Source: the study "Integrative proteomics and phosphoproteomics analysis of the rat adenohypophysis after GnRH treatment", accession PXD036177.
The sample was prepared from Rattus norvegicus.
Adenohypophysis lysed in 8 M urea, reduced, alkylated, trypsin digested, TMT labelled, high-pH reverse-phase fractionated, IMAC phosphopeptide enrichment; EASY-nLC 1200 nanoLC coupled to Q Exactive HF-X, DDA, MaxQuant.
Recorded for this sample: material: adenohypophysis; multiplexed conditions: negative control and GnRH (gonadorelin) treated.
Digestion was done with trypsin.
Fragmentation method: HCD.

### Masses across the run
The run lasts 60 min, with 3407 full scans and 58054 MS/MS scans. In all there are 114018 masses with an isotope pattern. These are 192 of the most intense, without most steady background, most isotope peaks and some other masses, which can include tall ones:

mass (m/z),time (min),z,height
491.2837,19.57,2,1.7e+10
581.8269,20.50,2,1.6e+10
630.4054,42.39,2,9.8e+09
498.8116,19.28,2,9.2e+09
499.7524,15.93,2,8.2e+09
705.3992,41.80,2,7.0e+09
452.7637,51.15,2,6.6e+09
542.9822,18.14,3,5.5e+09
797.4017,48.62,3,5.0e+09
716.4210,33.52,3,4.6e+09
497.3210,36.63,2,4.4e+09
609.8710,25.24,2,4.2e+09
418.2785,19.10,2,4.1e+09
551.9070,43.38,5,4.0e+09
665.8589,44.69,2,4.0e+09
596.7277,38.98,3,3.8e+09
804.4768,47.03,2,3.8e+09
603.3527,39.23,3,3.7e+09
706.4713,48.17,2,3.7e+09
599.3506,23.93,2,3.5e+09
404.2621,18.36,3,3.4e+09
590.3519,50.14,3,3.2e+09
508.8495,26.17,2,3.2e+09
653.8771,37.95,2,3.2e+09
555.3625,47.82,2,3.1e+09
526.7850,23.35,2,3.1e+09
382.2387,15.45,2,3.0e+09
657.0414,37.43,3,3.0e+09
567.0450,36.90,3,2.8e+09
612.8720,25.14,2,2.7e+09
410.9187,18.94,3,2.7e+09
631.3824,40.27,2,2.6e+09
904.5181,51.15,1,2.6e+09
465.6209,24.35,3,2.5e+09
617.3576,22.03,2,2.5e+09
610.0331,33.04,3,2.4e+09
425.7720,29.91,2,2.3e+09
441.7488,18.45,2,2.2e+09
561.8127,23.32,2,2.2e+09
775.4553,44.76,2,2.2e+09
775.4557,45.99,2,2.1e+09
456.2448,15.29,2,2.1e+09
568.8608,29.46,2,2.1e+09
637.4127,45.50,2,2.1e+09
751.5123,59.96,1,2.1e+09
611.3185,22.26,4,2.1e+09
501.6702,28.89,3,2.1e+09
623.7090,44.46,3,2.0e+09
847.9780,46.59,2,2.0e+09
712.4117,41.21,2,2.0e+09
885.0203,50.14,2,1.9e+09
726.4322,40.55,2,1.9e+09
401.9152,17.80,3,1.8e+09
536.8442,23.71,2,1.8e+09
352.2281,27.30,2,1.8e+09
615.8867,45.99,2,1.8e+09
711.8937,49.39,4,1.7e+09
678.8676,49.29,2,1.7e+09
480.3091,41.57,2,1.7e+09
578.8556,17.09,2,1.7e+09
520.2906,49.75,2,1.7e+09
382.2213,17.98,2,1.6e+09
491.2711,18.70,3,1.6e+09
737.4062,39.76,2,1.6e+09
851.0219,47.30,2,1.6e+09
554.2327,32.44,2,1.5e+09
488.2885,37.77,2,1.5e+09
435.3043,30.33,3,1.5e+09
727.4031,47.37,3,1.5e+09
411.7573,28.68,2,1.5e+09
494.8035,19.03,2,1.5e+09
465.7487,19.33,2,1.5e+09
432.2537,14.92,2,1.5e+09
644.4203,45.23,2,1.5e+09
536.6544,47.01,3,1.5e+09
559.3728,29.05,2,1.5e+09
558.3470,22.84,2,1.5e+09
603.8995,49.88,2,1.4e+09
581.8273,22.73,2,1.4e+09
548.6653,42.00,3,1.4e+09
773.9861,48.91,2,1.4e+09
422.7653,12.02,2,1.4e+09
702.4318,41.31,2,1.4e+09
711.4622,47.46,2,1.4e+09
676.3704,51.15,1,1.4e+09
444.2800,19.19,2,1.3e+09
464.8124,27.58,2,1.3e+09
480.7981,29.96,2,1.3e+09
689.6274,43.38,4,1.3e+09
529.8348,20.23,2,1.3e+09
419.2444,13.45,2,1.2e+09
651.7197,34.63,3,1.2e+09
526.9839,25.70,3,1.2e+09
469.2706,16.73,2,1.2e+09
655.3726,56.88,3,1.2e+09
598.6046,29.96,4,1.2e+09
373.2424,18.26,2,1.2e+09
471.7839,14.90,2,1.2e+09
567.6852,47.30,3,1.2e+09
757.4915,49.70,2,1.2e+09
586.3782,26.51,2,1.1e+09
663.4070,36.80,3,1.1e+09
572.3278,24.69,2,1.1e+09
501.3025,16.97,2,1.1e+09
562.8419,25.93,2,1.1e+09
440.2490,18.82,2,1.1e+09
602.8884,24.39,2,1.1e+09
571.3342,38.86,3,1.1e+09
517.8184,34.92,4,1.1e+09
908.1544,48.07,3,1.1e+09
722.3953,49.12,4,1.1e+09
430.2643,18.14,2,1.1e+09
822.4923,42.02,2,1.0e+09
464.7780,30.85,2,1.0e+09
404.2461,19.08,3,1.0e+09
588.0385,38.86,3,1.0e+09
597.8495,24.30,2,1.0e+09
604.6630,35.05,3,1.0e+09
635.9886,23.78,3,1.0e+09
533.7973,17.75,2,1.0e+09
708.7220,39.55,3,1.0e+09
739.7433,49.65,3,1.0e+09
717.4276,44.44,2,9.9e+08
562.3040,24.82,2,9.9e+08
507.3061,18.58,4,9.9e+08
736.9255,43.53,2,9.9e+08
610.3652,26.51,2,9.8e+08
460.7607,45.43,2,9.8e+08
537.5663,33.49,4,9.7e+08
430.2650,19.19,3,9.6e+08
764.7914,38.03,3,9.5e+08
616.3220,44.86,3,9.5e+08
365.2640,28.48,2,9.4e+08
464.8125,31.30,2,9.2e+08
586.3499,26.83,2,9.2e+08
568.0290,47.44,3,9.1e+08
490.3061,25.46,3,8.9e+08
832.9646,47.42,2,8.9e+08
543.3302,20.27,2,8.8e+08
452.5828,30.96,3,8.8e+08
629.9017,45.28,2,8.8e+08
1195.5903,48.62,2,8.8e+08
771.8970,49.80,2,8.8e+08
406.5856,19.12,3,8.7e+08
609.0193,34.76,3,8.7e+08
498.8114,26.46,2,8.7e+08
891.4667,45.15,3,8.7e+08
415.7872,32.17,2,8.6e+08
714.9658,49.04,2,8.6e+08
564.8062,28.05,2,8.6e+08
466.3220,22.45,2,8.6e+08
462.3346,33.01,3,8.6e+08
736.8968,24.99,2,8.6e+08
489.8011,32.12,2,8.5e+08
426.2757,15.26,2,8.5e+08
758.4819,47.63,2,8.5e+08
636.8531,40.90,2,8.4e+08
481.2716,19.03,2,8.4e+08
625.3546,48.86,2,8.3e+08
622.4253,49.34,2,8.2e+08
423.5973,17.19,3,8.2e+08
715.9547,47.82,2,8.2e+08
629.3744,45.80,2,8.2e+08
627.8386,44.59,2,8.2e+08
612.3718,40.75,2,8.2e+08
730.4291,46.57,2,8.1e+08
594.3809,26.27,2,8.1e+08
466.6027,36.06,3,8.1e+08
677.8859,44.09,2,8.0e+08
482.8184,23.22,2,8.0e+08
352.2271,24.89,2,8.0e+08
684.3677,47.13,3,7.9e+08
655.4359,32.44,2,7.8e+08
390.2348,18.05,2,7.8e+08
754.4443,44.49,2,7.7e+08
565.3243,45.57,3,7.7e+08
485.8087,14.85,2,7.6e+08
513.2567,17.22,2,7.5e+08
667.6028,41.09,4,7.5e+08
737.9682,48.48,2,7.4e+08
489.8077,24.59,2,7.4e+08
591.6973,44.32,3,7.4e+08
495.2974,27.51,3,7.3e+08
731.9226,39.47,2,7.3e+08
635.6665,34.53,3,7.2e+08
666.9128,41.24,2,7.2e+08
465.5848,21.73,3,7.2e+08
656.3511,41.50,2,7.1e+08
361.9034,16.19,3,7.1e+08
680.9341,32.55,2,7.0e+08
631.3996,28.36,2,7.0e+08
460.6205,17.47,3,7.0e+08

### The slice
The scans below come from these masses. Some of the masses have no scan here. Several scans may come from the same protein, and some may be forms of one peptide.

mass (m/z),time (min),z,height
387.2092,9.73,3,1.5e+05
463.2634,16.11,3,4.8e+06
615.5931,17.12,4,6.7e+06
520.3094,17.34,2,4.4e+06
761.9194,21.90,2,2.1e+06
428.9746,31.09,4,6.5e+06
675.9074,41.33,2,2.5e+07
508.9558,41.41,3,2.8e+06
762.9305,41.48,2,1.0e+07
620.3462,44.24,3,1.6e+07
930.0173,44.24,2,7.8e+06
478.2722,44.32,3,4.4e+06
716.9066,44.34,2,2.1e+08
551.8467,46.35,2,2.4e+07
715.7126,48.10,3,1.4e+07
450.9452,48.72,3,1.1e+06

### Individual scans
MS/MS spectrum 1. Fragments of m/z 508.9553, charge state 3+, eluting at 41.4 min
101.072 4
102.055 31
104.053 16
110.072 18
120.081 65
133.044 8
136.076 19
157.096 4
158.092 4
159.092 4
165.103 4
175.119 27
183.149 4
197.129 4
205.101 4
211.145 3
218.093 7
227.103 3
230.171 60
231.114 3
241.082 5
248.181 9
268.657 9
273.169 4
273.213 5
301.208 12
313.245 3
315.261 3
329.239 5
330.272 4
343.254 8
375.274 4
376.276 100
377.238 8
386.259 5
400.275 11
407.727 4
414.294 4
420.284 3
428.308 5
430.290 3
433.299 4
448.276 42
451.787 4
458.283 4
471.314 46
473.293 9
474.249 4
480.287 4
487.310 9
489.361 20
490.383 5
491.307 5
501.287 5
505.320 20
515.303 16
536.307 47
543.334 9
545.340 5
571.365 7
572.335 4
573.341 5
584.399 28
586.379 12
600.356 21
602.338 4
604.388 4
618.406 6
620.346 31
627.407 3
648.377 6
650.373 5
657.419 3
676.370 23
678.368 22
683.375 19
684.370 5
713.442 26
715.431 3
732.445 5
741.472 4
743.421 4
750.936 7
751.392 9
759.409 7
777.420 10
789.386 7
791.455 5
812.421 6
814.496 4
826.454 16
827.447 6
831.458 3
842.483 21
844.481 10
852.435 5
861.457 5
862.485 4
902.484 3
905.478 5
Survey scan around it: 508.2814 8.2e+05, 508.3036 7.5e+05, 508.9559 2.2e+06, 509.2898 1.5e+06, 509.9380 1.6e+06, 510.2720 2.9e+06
Candidates:
1. [+229.1629]-AVAIEEFC[+57.0215]K[+229.1629]	almost certain
Peak annotations: {"376.276": "y1", "536.307": "y2", "268.657": "y2++", "683.375": "y3", "812.421": "y4", "301.208": "b1", "400.275": "b2", "471.314": "b3", "584.399": "b4", "713.442": "b5", "842.483": "b6", "273.213": "a1", "102.055": "imm E", "120.081": "imm F", "133.044": "imm C(cam)", "230.171": "intact tag"}
Apparently also in the isolation window: [+229.1629]-AFPMTMDEK[+229.1629], 3+, precursor 509.94. Ions: b2 448.276, y2 505.320, y3 620.346, b4 676.370, y4 751.392, b5 777.420, y5 852.435

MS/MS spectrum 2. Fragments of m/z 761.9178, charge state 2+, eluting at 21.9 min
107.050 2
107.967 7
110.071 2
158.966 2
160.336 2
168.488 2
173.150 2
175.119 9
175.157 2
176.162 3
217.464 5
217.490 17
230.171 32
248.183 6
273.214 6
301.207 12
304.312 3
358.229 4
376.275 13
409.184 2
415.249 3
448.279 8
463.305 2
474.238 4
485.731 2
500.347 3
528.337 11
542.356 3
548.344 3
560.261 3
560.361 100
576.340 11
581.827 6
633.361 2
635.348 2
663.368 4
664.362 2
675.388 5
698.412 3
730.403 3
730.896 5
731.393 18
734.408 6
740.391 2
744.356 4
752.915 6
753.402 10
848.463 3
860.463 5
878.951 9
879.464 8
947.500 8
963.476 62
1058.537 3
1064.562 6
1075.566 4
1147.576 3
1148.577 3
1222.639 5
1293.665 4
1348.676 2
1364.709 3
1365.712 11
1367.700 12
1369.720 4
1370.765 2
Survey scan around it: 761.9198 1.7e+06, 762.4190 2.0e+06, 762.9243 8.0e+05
Candidates:
1. [+229.1629]-AFQSGQDPSK[+229.1629]	almost certain
Peak annotations: {"376.275": "y1", "463.305": "y2", "560.361": "y3", "675.388": "y4", "860.463": "y6", "947.500": "y7", "1075.566": "y8", "1222.639": "y9", "301.207": "b1", "448.279": "b2", "576.340": "b3", "663.368": "b4", "848.463": "b6", "963.476": "b7", "1147.576": "b9", "542.356": "y3-H2O", "1058.537": "y8-NH3", "273.214": "a1", "548.344": "a3", "752.915": "parent-H2O++", "753.402": "parent-NH3++", "230.171": "intact tag", "1148.577": "b9 M+1"}

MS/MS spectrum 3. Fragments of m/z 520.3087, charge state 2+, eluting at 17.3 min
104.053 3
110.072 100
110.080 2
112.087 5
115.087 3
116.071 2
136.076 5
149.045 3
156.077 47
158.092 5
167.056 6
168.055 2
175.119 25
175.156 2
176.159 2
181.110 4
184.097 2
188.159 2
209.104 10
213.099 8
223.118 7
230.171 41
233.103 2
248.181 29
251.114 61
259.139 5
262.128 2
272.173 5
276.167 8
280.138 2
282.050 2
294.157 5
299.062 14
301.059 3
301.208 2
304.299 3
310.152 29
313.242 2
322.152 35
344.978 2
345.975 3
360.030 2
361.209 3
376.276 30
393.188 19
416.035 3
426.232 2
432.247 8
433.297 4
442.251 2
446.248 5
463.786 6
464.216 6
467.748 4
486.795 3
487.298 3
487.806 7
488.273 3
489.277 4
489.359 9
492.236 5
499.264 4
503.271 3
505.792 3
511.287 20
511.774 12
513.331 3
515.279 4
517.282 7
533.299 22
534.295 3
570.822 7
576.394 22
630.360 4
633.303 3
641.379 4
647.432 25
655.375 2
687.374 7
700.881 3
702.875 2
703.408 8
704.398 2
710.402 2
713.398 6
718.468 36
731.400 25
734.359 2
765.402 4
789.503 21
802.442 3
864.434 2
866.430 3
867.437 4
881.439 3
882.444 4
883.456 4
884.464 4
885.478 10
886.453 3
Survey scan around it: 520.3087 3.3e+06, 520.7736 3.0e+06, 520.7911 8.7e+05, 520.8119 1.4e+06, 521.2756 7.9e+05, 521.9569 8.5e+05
Candidates:
1. [+42.0106]-AHAAASIK[+229.1629]	almost certain
Peak annotations: {"376.276": "y1", "489.359": "y2", "576.394": "y3", "647.432": "y4", "718.468": "y5", "789.503": "y6", "463.786": "y7++", "251.114": "b2", "322.152": "b3", "393.188": "b4", "233.103": "b2-H2O", "223.118": "a2", "294.157": "a3", "181.110": "int. HA-CO", "209.104": "int. HA", "280.138": "int. HAA", "110.072": "imm H", "230.171": "intact tag"}

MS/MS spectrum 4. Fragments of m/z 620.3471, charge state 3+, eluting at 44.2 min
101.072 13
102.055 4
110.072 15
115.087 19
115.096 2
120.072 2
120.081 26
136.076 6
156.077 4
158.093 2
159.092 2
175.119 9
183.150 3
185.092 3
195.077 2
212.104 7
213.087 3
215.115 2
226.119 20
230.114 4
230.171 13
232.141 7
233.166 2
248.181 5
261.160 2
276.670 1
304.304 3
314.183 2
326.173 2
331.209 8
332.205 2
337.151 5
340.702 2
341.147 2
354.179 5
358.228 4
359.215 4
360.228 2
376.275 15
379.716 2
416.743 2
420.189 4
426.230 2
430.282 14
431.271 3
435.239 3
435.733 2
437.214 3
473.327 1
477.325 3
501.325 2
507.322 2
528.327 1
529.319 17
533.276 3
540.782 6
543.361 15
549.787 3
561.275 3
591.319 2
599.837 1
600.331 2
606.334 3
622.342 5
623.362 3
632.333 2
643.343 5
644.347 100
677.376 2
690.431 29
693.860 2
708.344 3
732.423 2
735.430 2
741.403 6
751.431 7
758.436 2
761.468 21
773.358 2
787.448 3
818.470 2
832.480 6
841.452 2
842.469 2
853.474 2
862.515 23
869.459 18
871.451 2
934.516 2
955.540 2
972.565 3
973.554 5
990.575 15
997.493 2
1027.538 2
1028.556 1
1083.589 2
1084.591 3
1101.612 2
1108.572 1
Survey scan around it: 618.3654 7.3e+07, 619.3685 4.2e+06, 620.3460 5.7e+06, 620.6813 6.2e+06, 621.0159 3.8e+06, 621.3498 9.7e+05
Candidates:
1. [+229.1629]-EAVDPQQTAFIVVGR	almost certain
Peak annotations: {"175.119": "y1", "232.141": "y2", "331.209": "y3", "430.282": "y4", "543.361": "y5", "690.431": "y6", "761.468": "y7", "862.515": "y8", "990.575": "y9", "359.215": "b1", "529.319": "b3", "644.347": "b4", "741.403": "b5", "869.459": "b6", "158.093": "y1-NH3", "215.115": "y2-NH3", "314.183": "y3-NH3", "972.565": "y9-H2O", "973.554": "y9-NH3", "1101.612": "y10-NH3", "599.837": "y11-NH3++", "501.325": "a3", "185.092": "int. DP-CO", "212.104": "int. QT-H2O", "213.087": "int. DP", "226.119": "int. PQ", "230.114": "int. QT", "233.166": "int. FI-CO", "261.160": "int. FI", "341.147": "int. DPQ", "354.179": "int. PQQ", "360.228": "int. FIV", "101.072": "imm Q", "102.055": "imm E", "120.081": "imm F", "230.171": "intact tag"}

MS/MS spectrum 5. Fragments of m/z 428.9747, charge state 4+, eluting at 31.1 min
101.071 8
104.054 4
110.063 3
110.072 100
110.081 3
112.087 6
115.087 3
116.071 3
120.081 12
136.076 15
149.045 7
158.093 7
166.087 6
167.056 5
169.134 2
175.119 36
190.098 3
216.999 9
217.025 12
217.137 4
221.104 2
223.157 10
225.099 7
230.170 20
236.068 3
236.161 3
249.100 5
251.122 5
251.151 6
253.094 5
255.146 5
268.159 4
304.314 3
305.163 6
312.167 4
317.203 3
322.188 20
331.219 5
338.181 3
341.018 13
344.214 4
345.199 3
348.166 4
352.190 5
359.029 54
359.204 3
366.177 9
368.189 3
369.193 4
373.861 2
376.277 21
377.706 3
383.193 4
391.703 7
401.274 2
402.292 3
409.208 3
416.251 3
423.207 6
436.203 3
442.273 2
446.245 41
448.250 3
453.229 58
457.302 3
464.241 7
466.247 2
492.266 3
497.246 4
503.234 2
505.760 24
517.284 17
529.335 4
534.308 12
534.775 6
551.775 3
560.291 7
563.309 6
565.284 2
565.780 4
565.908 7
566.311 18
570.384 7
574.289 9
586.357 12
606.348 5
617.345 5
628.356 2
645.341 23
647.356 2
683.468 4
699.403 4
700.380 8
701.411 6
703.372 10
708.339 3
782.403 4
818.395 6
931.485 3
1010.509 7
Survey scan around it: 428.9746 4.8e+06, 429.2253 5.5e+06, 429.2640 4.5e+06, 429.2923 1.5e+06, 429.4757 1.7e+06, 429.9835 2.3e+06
Candidates:
1. [+229.1629]-TN[+0.9840]AQHLDHIMFR	almost certain
Peak annotations: {"175.119": "y1", "322.188": "y2", "453.229": "y3", "566.311": "y4", "703.372": "y5", "352.190": "y5++", "818.395": "y6", "931.485": "y7", "466.247": "y7++", "534.775": "y8++", "331.219": "b1", "446.245": "b2", "517.284": "b3", "645.341": "b4", "782.403": "b5", "391.703": "b5++", "448.250": "b6++", "1010.509": "b7", "505.760": "b7++", "574.289": "b8++", "383.193": "b8+++", "158.093": "y1-NH3", "305.163": "y2-NH3", "436.203": "y3-NH3", "497.246": "b7-NH3++", "565.284": "b8-H2O++", "565.780": "b8-NH3++", "617.345": "a4", "223.157": "int. HL-CO", "225.099": "int. DH-CO", "251.151": "int. HL", "253.094": "int. DH", "366.177": "int. HLD", "503.234": "int. HLDH", "101.071": "imm Q", "104.054": "imm M", "110.072": "imm H", "112.087": "imm R-NH3", "120.081": "imm F", "230.170": "intact tag"}

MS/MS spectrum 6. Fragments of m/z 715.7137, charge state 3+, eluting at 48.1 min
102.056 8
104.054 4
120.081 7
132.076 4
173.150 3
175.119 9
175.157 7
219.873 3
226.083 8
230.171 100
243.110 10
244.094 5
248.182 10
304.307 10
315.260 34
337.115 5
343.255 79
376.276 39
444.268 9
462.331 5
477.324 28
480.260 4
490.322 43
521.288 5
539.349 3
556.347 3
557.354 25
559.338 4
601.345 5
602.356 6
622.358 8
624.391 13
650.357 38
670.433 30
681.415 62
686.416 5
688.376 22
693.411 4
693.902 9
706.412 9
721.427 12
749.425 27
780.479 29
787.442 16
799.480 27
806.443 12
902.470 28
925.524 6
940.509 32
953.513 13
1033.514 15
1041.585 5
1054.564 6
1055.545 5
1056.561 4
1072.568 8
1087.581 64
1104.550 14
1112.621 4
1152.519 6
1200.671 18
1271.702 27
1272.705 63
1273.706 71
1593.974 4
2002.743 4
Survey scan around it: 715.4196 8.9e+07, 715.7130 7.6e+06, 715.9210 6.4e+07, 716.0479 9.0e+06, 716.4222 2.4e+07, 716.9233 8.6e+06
Candidates:
1. [+229.1629]-VDILENQAMDVSNQLAR	almost certain
Peak annotations: {"175.119": "y1", "601.345": "y5", "688.376": "y6", "787.442": "y7", "902.470": "y8", "1033.514": "y9", "1104.550": "y10", "444.268": "b2", "557.354": "b3", "670.433": "b4", "799.480": "b5", "1041.585": "b7", "1112.621": "b8", "102.056": "imm E", "104.054": "imm M", "230.171": "intact tag"}

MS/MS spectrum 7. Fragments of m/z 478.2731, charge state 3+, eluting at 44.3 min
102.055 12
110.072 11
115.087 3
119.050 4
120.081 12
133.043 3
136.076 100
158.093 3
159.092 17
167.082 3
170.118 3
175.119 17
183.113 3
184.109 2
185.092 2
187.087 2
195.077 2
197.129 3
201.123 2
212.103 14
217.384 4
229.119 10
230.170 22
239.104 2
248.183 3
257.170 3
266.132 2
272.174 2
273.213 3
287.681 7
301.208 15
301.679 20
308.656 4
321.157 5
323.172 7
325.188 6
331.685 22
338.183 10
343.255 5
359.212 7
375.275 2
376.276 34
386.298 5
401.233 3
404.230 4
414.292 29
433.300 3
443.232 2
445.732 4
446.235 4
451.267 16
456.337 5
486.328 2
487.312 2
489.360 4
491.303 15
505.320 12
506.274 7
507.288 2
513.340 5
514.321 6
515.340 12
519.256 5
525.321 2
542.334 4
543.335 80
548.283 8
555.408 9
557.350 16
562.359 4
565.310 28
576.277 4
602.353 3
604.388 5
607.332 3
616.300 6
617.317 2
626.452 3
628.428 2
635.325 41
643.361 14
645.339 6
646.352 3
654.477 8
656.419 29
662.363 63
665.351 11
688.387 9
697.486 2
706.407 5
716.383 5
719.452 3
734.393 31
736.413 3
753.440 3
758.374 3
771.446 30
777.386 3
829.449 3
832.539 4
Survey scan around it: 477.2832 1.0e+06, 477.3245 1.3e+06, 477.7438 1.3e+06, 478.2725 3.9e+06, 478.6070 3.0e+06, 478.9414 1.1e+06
Candidates:
1. [+229.1629]-ALELDPNLYR	almost certain
Peak annotations: {"175.119": "y1", "338.183": "y2", "451.267": "y3", "565.310": "y4", "662.363": "y5", "331.685": "y5++", "777.386": "y6", "301.208": "b1", "414.292": "b2", "543.335": "b3", "656.419": "b4", "771.446": "b5", "158.093": "y1-NH3", "321.157": "y2-NH3", "548.283": "y4-NH3", "645.339": "y5-NH3", "323.172": "y5-NH3++", "525.321": "b3-H2O", "753.440": "b5-H2O", "273.213": "a1", "386.298": "a2", "515.340": "a3", "628.428": "a4", "184.109": "int. PN-CO", "201.123": "int. LD-CO", "212.103": "int. PN", "229.119": "int. LD", "325.188": "int. PNL", "102.055": "imm E", "136.076": "imm Y", "230.170": "intact tag"}

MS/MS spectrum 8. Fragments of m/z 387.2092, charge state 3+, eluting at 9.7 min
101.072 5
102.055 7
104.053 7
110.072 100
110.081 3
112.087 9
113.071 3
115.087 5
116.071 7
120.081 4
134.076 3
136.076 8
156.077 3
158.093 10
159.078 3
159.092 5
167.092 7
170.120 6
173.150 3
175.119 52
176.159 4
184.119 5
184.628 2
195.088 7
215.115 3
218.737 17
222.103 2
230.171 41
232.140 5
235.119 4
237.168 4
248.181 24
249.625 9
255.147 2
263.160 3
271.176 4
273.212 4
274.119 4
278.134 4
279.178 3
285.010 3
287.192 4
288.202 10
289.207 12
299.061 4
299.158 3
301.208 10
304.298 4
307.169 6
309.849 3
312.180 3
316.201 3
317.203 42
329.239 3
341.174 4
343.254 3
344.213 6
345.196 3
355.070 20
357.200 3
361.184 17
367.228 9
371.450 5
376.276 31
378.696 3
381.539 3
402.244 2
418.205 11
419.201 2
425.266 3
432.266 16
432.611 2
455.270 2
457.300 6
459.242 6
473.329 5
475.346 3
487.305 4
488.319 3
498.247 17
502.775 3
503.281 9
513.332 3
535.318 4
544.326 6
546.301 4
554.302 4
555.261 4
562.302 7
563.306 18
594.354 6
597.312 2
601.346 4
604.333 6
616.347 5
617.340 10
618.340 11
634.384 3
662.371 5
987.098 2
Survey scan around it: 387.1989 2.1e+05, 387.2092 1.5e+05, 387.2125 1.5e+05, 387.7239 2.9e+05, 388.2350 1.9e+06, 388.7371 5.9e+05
Candidates:
1. [+229.1629]-TTMVHGER	highly likely
Peak annotations: {"175.119": "y1", "361.184": "y3", "498.247": "y4", "249.625": "y4++", "597.312": "y5", "299.158": "y5++", "432.266": "b2", "563.306": "b3", "662.371": "b4", "158.093": "y1-NH3", "535.318": "a3", "634.384": "a4", "102.055": "imm E", "104.053": "imm M", "110.072": "imm H", "112.087": "imm R-NH3", "230.171": "intact tag"}

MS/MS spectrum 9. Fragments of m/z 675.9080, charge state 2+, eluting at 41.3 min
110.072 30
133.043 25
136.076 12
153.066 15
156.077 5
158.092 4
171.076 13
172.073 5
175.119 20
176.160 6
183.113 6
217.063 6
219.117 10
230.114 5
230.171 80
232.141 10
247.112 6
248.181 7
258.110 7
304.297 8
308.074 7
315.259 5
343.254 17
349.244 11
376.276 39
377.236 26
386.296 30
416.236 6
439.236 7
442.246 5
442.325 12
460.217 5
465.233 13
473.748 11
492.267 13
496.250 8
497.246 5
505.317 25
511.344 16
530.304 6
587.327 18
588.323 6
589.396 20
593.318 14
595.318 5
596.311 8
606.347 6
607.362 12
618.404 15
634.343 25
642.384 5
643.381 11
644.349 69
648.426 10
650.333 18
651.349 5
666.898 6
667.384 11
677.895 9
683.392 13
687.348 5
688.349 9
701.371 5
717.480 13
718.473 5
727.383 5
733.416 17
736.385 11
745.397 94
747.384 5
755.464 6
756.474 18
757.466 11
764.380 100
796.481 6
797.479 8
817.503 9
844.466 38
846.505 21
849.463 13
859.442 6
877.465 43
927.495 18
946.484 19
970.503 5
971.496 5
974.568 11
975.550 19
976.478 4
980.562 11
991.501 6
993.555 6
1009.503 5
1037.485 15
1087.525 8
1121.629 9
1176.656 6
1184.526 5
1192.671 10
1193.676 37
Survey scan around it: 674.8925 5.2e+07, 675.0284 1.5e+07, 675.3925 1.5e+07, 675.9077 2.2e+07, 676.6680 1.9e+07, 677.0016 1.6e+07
Candidates:
1. [+229.1629]-FQEVLEK[+229.1629]	almost certain
Peak annotations: {"376.276": "y1", "505.317": "y2", "618.404": "y3", "717.480": "y4", "974.568": "y6", "377.236": "b1", "634.343": "b3", "733.416": "b4", "846.505": "b5", "975.550": "b6", "349.244": "a1", "606.347": "a3", "666.898": "parent-H2O++", "667.384": "parent-NH3++", "230.171": "intact tag"}

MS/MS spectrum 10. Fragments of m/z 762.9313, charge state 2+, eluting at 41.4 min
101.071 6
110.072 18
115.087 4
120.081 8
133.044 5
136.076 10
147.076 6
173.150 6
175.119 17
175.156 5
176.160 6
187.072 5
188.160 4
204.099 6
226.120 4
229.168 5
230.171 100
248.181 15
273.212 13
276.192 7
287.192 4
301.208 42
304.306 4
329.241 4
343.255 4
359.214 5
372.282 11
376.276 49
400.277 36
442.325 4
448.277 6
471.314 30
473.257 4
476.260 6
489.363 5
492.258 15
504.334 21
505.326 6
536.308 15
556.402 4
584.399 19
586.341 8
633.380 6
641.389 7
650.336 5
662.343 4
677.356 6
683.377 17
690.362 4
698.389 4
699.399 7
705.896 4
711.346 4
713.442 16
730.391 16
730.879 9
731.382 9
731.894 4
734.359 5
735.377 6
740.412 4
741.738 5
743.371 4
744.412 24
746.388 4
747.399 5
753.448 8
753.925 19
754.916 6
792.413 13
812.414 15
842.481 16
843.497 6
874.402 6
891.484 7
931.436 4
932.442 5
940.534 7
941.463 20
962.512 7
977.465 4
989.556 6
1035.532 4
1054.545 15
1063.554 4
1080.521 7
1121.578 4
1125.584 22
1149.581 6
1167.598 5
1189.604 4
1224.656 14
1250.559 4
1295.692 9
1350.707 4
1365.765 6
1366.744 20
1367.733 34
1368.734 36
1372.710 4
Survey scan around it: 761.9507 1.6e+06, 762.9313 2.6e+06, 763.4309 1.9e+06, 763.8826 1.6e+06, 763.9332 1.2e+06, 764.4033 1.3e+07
The same neutral mass as scan 1, in a different charge state and at about the same time. The peaks in common include that scan's b3, b4, b5, b6, y1, y2, y3 and y4.
Candidates:
1. [+229.1629]-AVAIEEFC[+57.0215]K[+229.1629]	almost certain
Peak annotations: {"376.276": "y1", "536.308": "y2", "683.377": "y3", "812.414": "y4", "941.463": "y5", "1054.545": "y6", "1125.584": "y7", "1224.656": "y8", "301.208": "b1", "400.277": "b2", "471.314": "b3", "584.399": "b4", "713.442": "b5", "842.481": "b6", "989.556": "b7", "1149.581": "b8", "273.212": "a1", "372.282": "a2", "556.402": "a4", "753.925": "parent-H2O++", "120.081": "imm F", "133.044": "imm C(cam)", "230.171": "intact tag"}

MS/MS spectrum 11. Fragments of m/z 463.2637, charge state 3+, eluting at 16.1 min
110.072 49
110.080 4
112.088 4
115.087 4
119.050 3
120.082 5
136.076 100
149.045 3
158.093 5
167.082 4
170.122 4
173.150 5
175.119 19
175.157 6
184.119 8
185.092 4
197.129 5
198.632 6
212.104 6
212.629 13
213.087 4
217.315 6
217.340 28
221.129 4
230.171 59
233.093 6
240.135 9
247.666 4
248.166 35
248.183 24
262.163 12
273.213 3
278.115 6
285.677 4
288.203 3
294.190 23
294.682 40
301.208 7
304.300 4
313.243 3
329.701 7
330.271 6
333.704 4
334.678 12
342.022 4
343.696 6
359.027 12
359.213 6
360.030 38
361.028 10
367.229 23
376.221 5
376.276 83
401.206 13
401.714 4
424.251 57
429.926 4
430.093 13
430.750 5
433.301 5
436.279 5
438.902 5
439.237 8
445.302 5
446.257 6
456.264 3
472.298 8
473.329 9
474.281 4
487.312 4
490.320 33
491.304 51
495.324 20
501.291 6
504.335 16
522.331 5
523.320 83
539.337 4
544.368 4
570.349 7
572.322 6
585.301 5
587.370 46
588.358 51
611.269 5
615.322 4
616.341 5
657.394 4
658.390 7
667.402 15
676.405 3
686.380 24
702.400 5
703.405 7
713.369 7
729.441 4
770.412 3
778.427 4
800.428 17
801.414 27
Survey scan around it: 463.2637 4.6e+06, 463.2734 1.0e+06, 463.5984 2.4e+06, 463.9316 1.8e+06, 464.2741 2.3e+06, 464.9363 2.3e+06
Candidates:
1. [+229.1629]-FPLDYM[+15.9949]K[+229.1629]	more likely than not
Peak annotations: {"376.276": "y1", "523.320": "y2", "262.163": "y2++", "686.380": "y3", "343.696": "y3++", "801.414": "y4", "401.206": "y4++", "587.370": "b3", "702.400": "b4", "120.082": "imm F", "136.076": "imm Y", "230.171": "intact tag"}

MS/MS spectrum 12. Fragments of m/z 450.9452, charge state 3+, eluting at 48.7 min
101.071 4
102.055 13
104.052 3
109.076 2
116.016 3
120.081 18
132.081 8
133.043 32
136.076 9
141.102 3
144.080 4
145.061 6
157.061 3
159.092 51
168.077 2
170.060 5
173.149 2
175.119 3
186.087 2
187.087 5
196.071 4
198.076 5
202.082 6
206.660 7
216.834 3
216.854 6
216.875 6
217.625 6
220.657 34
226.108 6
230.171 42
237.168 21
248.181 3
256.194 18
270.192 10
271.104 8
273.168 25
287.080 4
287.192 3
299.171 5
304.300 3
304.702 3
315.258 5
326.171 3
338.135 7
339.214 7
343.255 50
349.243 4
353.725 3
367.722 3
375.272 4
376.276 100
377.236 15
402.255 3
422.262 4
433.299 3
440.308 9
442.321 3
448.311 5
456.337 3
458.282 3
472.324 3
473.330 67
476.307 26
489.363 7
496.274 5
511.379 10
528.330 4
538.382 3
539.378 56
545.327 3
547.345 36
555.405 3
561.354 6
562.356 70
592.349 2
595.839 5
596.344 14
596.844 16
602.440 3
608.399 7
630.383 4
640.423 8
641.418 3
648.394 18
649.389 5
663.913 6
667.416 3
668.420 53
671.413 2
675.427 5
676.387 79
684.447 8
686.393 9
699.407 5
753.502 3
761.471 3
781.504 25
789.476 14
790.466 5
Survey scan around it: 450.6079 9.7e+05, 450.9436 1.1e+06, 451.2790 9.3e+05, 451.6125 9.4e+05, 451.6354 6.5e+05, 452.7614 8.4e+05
Candidates:
1. [+229.1629]-FVAELWK[+229.1629]	highly likely
Peak annotations: {"376.276": "y1", "562.356": "y2", "377.236": "b1", "476.307": "b2", "547.345": "b3", "676.387": "b4", "789.476": "b5", "545.327": "y2-NH3", "273.168": "y2-NH3++", "349.243": "a1", "448.311": "a2", "648.394": "a4", "761.471": "a5", "102.055": "imm E", "120.081": "imm F", "159.092": "imm W", "230.171": "intact tag"}

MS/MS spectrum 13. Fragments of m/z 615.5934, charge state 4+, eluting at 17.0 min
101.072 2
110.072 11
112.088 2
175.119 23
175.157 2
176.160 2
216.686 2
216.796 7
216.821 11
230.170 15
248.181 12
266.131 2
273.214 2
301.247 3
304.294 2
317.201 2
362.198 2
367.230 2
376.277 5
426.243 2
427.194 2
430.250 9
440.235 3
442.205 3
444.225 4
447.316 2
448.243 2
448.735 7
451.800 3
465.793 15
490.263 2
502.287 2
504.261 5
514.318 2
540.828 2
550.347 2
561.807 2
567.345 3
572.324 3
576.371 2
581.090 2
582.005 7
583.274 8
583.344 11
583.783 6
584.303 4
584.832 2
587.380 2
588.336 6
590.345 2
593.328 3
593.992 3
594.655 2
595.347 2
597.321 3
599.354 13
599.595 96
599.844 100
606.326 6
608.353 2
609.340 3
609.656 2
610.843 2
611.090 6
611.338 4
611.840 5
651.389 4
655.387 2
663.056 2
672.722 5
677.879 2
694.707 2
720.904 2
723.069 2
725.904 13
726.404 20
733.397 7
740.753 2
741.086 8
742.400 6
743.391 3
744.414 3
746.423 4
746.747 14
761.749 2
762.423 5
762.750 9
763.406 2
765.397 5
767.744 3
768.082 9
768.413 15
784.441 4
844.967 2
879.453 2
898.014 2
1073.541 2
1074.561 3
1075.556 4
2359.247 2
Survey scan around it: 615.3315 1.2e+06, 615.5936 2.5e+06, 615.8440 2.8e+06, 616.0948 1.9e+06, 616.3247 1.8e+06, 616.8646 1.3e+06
Candidates:
1. [+229.1629]-SQQK[+229.1629]PPQGMAM[+15.9949]K[+229.1629]PGDR	about even
2. [+229.1629]-SQQK[+229.1629]PPQGM[+15.9949]AMK[+229.1629]PGDR	about even
These differ only in where the modification sits.
Peak annotations (first sequence): {"175.119": "y1", "444.225": "y4", "765.397": "y12++", "317.201": "b1", "465.793": "b4++", "514.318": "b5++", "655.387": "b8++", "720.904": "b9++", "672.722": "b12+++", "762.423": "b15+++", "427.194": "y4-NH3", "784.441": "y5-NH3", "733.397": "y12-CH4SO++", "599.595": "parent-CH4SO++++", "611.090": "parent-H2O++++", "611.338": "parent-NH3++++", "101.072": "imm Q", "112.088": "imm R-NH3", "230.170": "intact tag", "599.844": "parent-CH4SO++++ M+1", "762.750": "b15+++ M+1"}

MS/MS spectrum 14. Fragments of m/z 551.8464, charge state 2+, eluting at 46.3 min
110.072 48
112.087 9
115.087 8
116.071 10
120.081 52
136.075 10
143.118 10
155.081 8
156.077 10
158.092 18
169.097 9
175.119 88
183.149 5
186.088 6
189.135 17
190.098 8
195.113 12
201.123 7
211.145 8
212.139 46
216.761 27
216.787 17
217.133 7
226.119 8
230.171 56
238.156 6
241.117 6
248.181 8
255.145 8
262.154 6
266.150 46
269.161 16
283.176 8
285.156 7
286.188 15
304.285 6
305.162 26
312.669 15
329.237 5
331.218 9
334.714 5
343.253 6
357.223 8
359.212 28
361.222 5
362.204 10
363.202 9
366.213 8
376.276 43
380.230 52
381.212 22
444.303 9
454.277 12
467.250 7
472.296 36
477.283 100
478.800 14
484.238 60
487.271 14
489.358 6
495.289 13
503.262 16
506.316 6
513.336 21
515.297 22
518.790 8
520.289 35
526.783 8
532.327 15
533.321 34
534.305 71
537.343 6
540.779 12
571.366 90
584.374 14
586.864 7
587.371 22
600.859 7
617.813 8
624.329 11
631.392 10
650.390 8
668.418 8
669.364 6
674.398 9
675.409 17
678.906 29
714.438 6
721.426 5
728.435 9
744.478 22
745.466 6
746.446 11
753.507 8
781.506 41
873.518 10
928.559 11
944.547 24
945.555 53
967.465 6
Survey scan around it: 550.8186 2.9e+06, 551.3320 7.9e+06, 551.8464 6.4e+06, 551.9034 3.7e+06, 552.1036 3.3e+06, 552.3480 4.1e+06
Candidates:
1. [+229.1629]-EIVPLFR	almost certain
Peak annotations: {"175.119": "y1", "532.327": "y4", "631.392": "y5", "744.478": "y6", "359.212": "b1", "472.296": "b2", "571.366": "b3", "668.418": "b4", "781.506": "b5", "158.092": "y1-NH3", "305.162": "y2-NH3", "515.297": "y4-NH3", "331.218": "a1", "444.303": "a2", "753.507": "a5", "112.087": "imm R-NH3", "120.081": "imm F", "230.171": "intact tag"}
Apparently also in the isolation window: [+229.1629]-AADHVEDLPGALSTLSDLHAHK[+229.1629], 5+, precursor 551.90. Ions: y1 376.276, b3 487.271, y2 513.336, y3 584.374, b4 624.329, y4 721.426, b7 967.465

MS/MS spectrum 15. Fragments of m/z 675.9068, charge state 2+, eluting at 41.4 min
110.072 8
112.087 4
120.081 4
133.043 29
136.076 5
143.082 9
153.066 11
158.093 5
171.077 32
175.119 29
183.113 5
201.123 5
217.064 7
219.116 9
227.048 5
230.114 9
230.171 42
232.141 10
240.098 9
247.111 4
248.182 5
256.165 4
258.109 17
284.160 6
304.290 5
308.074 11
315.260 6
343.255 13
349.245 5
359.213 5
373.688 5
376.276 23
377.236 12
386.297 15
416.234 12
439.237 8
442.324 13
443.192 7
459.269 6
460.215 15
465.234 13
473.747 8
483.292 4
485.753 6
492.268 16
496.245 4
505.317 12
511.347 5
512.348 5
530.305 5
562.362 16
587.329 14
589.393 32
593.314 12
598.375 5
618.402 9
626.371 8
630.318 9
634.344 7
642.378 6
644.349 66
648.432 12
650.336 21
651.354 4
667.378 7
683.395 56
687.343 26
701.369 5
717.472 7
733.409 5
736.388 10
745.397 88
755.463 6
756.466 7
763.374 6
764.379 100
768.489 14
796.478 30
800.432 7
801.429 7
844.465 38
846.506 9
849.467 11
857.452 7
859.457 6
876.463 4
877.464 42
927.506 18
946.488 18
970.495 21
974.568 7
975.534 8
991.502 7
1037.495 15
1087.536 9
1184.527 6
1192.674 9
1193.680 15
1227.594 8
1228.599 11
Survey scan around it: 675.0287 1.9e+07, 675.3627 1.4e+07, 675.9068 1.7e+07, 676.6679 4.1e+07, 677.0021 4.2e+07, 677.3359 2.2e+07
The same precursor as scan 9 and at about the same time. Shared peaks include that scan's b3, b4, b6, y1, y2, y3, y4 and y6.
Candidates:
1. [+229.1629]-FQEVLEK[+229.1629]	highly likely
Peak annotations: {"376.276": "y1", "505.317": "y2", "618.402": "y3", "717.472": "y4", "974.568": "y6", "377.236": "b1", "634.344": "b3", "733.409": "b4", "975.534": "b6", "349.245": "a1", "120.081": "imm F", "230.171": "intact tag"}

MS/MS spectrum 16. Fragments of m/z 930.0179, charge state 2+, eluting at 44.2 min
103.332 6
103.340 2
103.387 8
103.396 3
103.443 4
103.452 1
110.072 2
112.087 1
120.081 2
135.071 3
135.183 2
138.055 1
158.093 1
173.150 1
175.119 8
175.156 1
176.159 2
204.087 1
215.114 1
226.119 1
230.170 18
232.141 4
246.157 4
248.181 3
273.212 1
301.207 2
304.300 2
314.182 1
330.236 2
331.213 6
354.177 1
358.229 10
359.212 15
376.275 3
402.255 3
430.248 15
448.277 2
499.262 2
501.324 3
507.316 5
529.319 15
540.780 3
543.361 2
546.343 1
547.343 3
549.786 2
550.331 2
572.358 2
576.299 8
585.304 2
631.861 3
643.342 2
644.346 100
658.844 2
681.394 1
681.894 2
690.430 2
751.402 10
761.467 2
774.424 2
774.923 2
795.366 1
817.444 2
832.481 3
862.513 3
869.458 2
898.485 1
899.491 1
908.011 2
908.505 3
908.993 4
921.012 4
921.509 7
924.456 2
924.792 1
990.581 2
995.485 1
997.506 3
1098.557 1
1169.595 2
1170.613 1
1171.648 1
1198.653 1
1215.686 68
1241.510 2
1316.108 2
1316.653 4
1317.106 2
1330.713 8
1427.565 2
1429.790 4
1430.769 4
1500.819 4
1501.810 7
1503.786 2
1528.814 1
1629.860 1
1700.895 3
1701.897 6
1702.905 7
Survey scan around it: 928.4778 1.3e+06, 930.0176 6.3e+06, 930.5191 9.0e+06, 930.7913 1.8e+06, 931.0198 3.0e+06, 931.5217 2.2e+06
Same neutral mass as scan 4, at another charge and at about the same time. Recurring here: scan 4's y1, y2, y3, y5, y6, y7, y8 and y9.
Candidates:
1. [+229.1629]-EAVDPQQTAFIVVGR	almost certain
Peak annotations: {"175.119": "y1", "232.141": "y2", "331.213": "y3", "543.361": "y5", "690.430": "y6", "761.467": "y7", "862.513": "y8", "990.581": "y9", "1215.686": "y11", "1330.713": "y12", "1429.790": "y13", "1500.819": "y14", "359.212": "b1", "430.248": "b2", "529.319": "b3", "644.346": "b4", "869.458": "b6", "997.506": "b7", "1098.557": "b8", "1169.595": "b9", "1316.653": "b10", "1528.814": "b12", "158.093": "y1-NH3", "215.114": "y2-NH3", "314.182": "y3-NH3", "1198.653": "y11-NH3", "402.255": "a2", "501.324": "a3", "921.012": "parent-H2O++", "921.509": "parent-NH3++", "226.119": "int. PQ", "354.177": "int. PQQ", "112.087": "imm R-NH3", "120.081": "imm F", "230.170": "intact tag", "1501.810": "y14 M+1"}

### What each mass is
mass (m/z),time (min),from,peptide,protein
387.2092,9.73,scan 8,[+229.1629]-TTMVHGER,Ank2
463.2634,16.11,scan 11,[+229.1629]-FPLDYM[+15.9949]K[+229.1629] (uncertain),"Ank2, if the peptide is right"
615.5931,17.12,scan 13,[+229.1629]-SQQK[+229.1629]PPQGMAM[+15.9949]K[+229.1629]PGDR (site uncertain),Pgm3
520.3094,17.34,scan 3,[+42.0106]-AHAAASIK[+229.1629],Ank2
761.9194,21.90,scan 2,[+229.1629]-AFQSGQDPSK[+229.1629],Ank2
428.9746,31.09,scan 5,[+229.1629]-TN[+0.9840]AQHLDHIMFR,Pgm3
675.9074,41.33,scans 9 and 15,[+229.1629]-FQEVLEK[+229.1629],Tcp11l1
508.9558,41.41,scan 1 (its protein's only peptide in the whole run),[+229.1629]-AVAIEEFC[+57.0215]K[+229.1629],Abhd10 (rests on one peptide)
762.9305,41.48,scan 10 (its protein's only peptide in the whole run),[+229.1629]-AVAIEEFC[+57.0215]K[+229.1629],Abhd10 (rests on one peptide)
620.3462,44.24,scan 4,[+229.1629]-EAVDPQQTAFIVVGR,Pgm3
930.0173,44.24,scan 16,[+229.1629]-EAVDPQQTAFIVVGR,Pgm3
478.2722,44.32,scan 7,[+229.1629]-ALELDPNLYR,Myh10 (or a close relative)
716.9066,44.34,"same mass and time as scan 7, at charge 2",[+229.1629]-ALELDPNLYR,Myh10 (or a close relative)
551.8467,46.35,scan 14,[+229.1629]-EIVPLFR,Tcp11l1
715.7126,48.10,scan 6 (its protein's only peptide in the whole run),[+229.1629]-VDILENQAMDVSNQLAR,Gstm4 (rests on one peptide)
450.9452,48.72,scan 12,[+229.1629]-FVAELWK[+229.1629],Myh10

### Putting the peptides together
- Scans 2, 3 and 8: 3 peptides of Ankyrin 2 (Ank2, A0A0G2KAS9). These scans cover residues 2-9, 2004-2013 and 3979-3986 of its 4013 residues. Scan 11 may belong here too.
- Scans 4, 5, 13 and 16: 3 peptides of Phosphoacetylglucosamine mutase (Pgm3, A6I1U8). These scans cover residues 30-41, 113-127 and 256-271 of its 552 residues.
- Scans 7 and 12: 2 peptides of Myosin-10 (Myh10, Q9JLT0). These scans cover residues 614-620 and 753-762 of its 1976 residues. 1 of the peptides could also come from a close relative.
- Scans 9, 14 and 15: 2 peptides of T-complex 11 like 1 (Tcp11l1, A0A8I5ZPS2). These scans cover residues 207-213 and 250-256 of its 548 residues.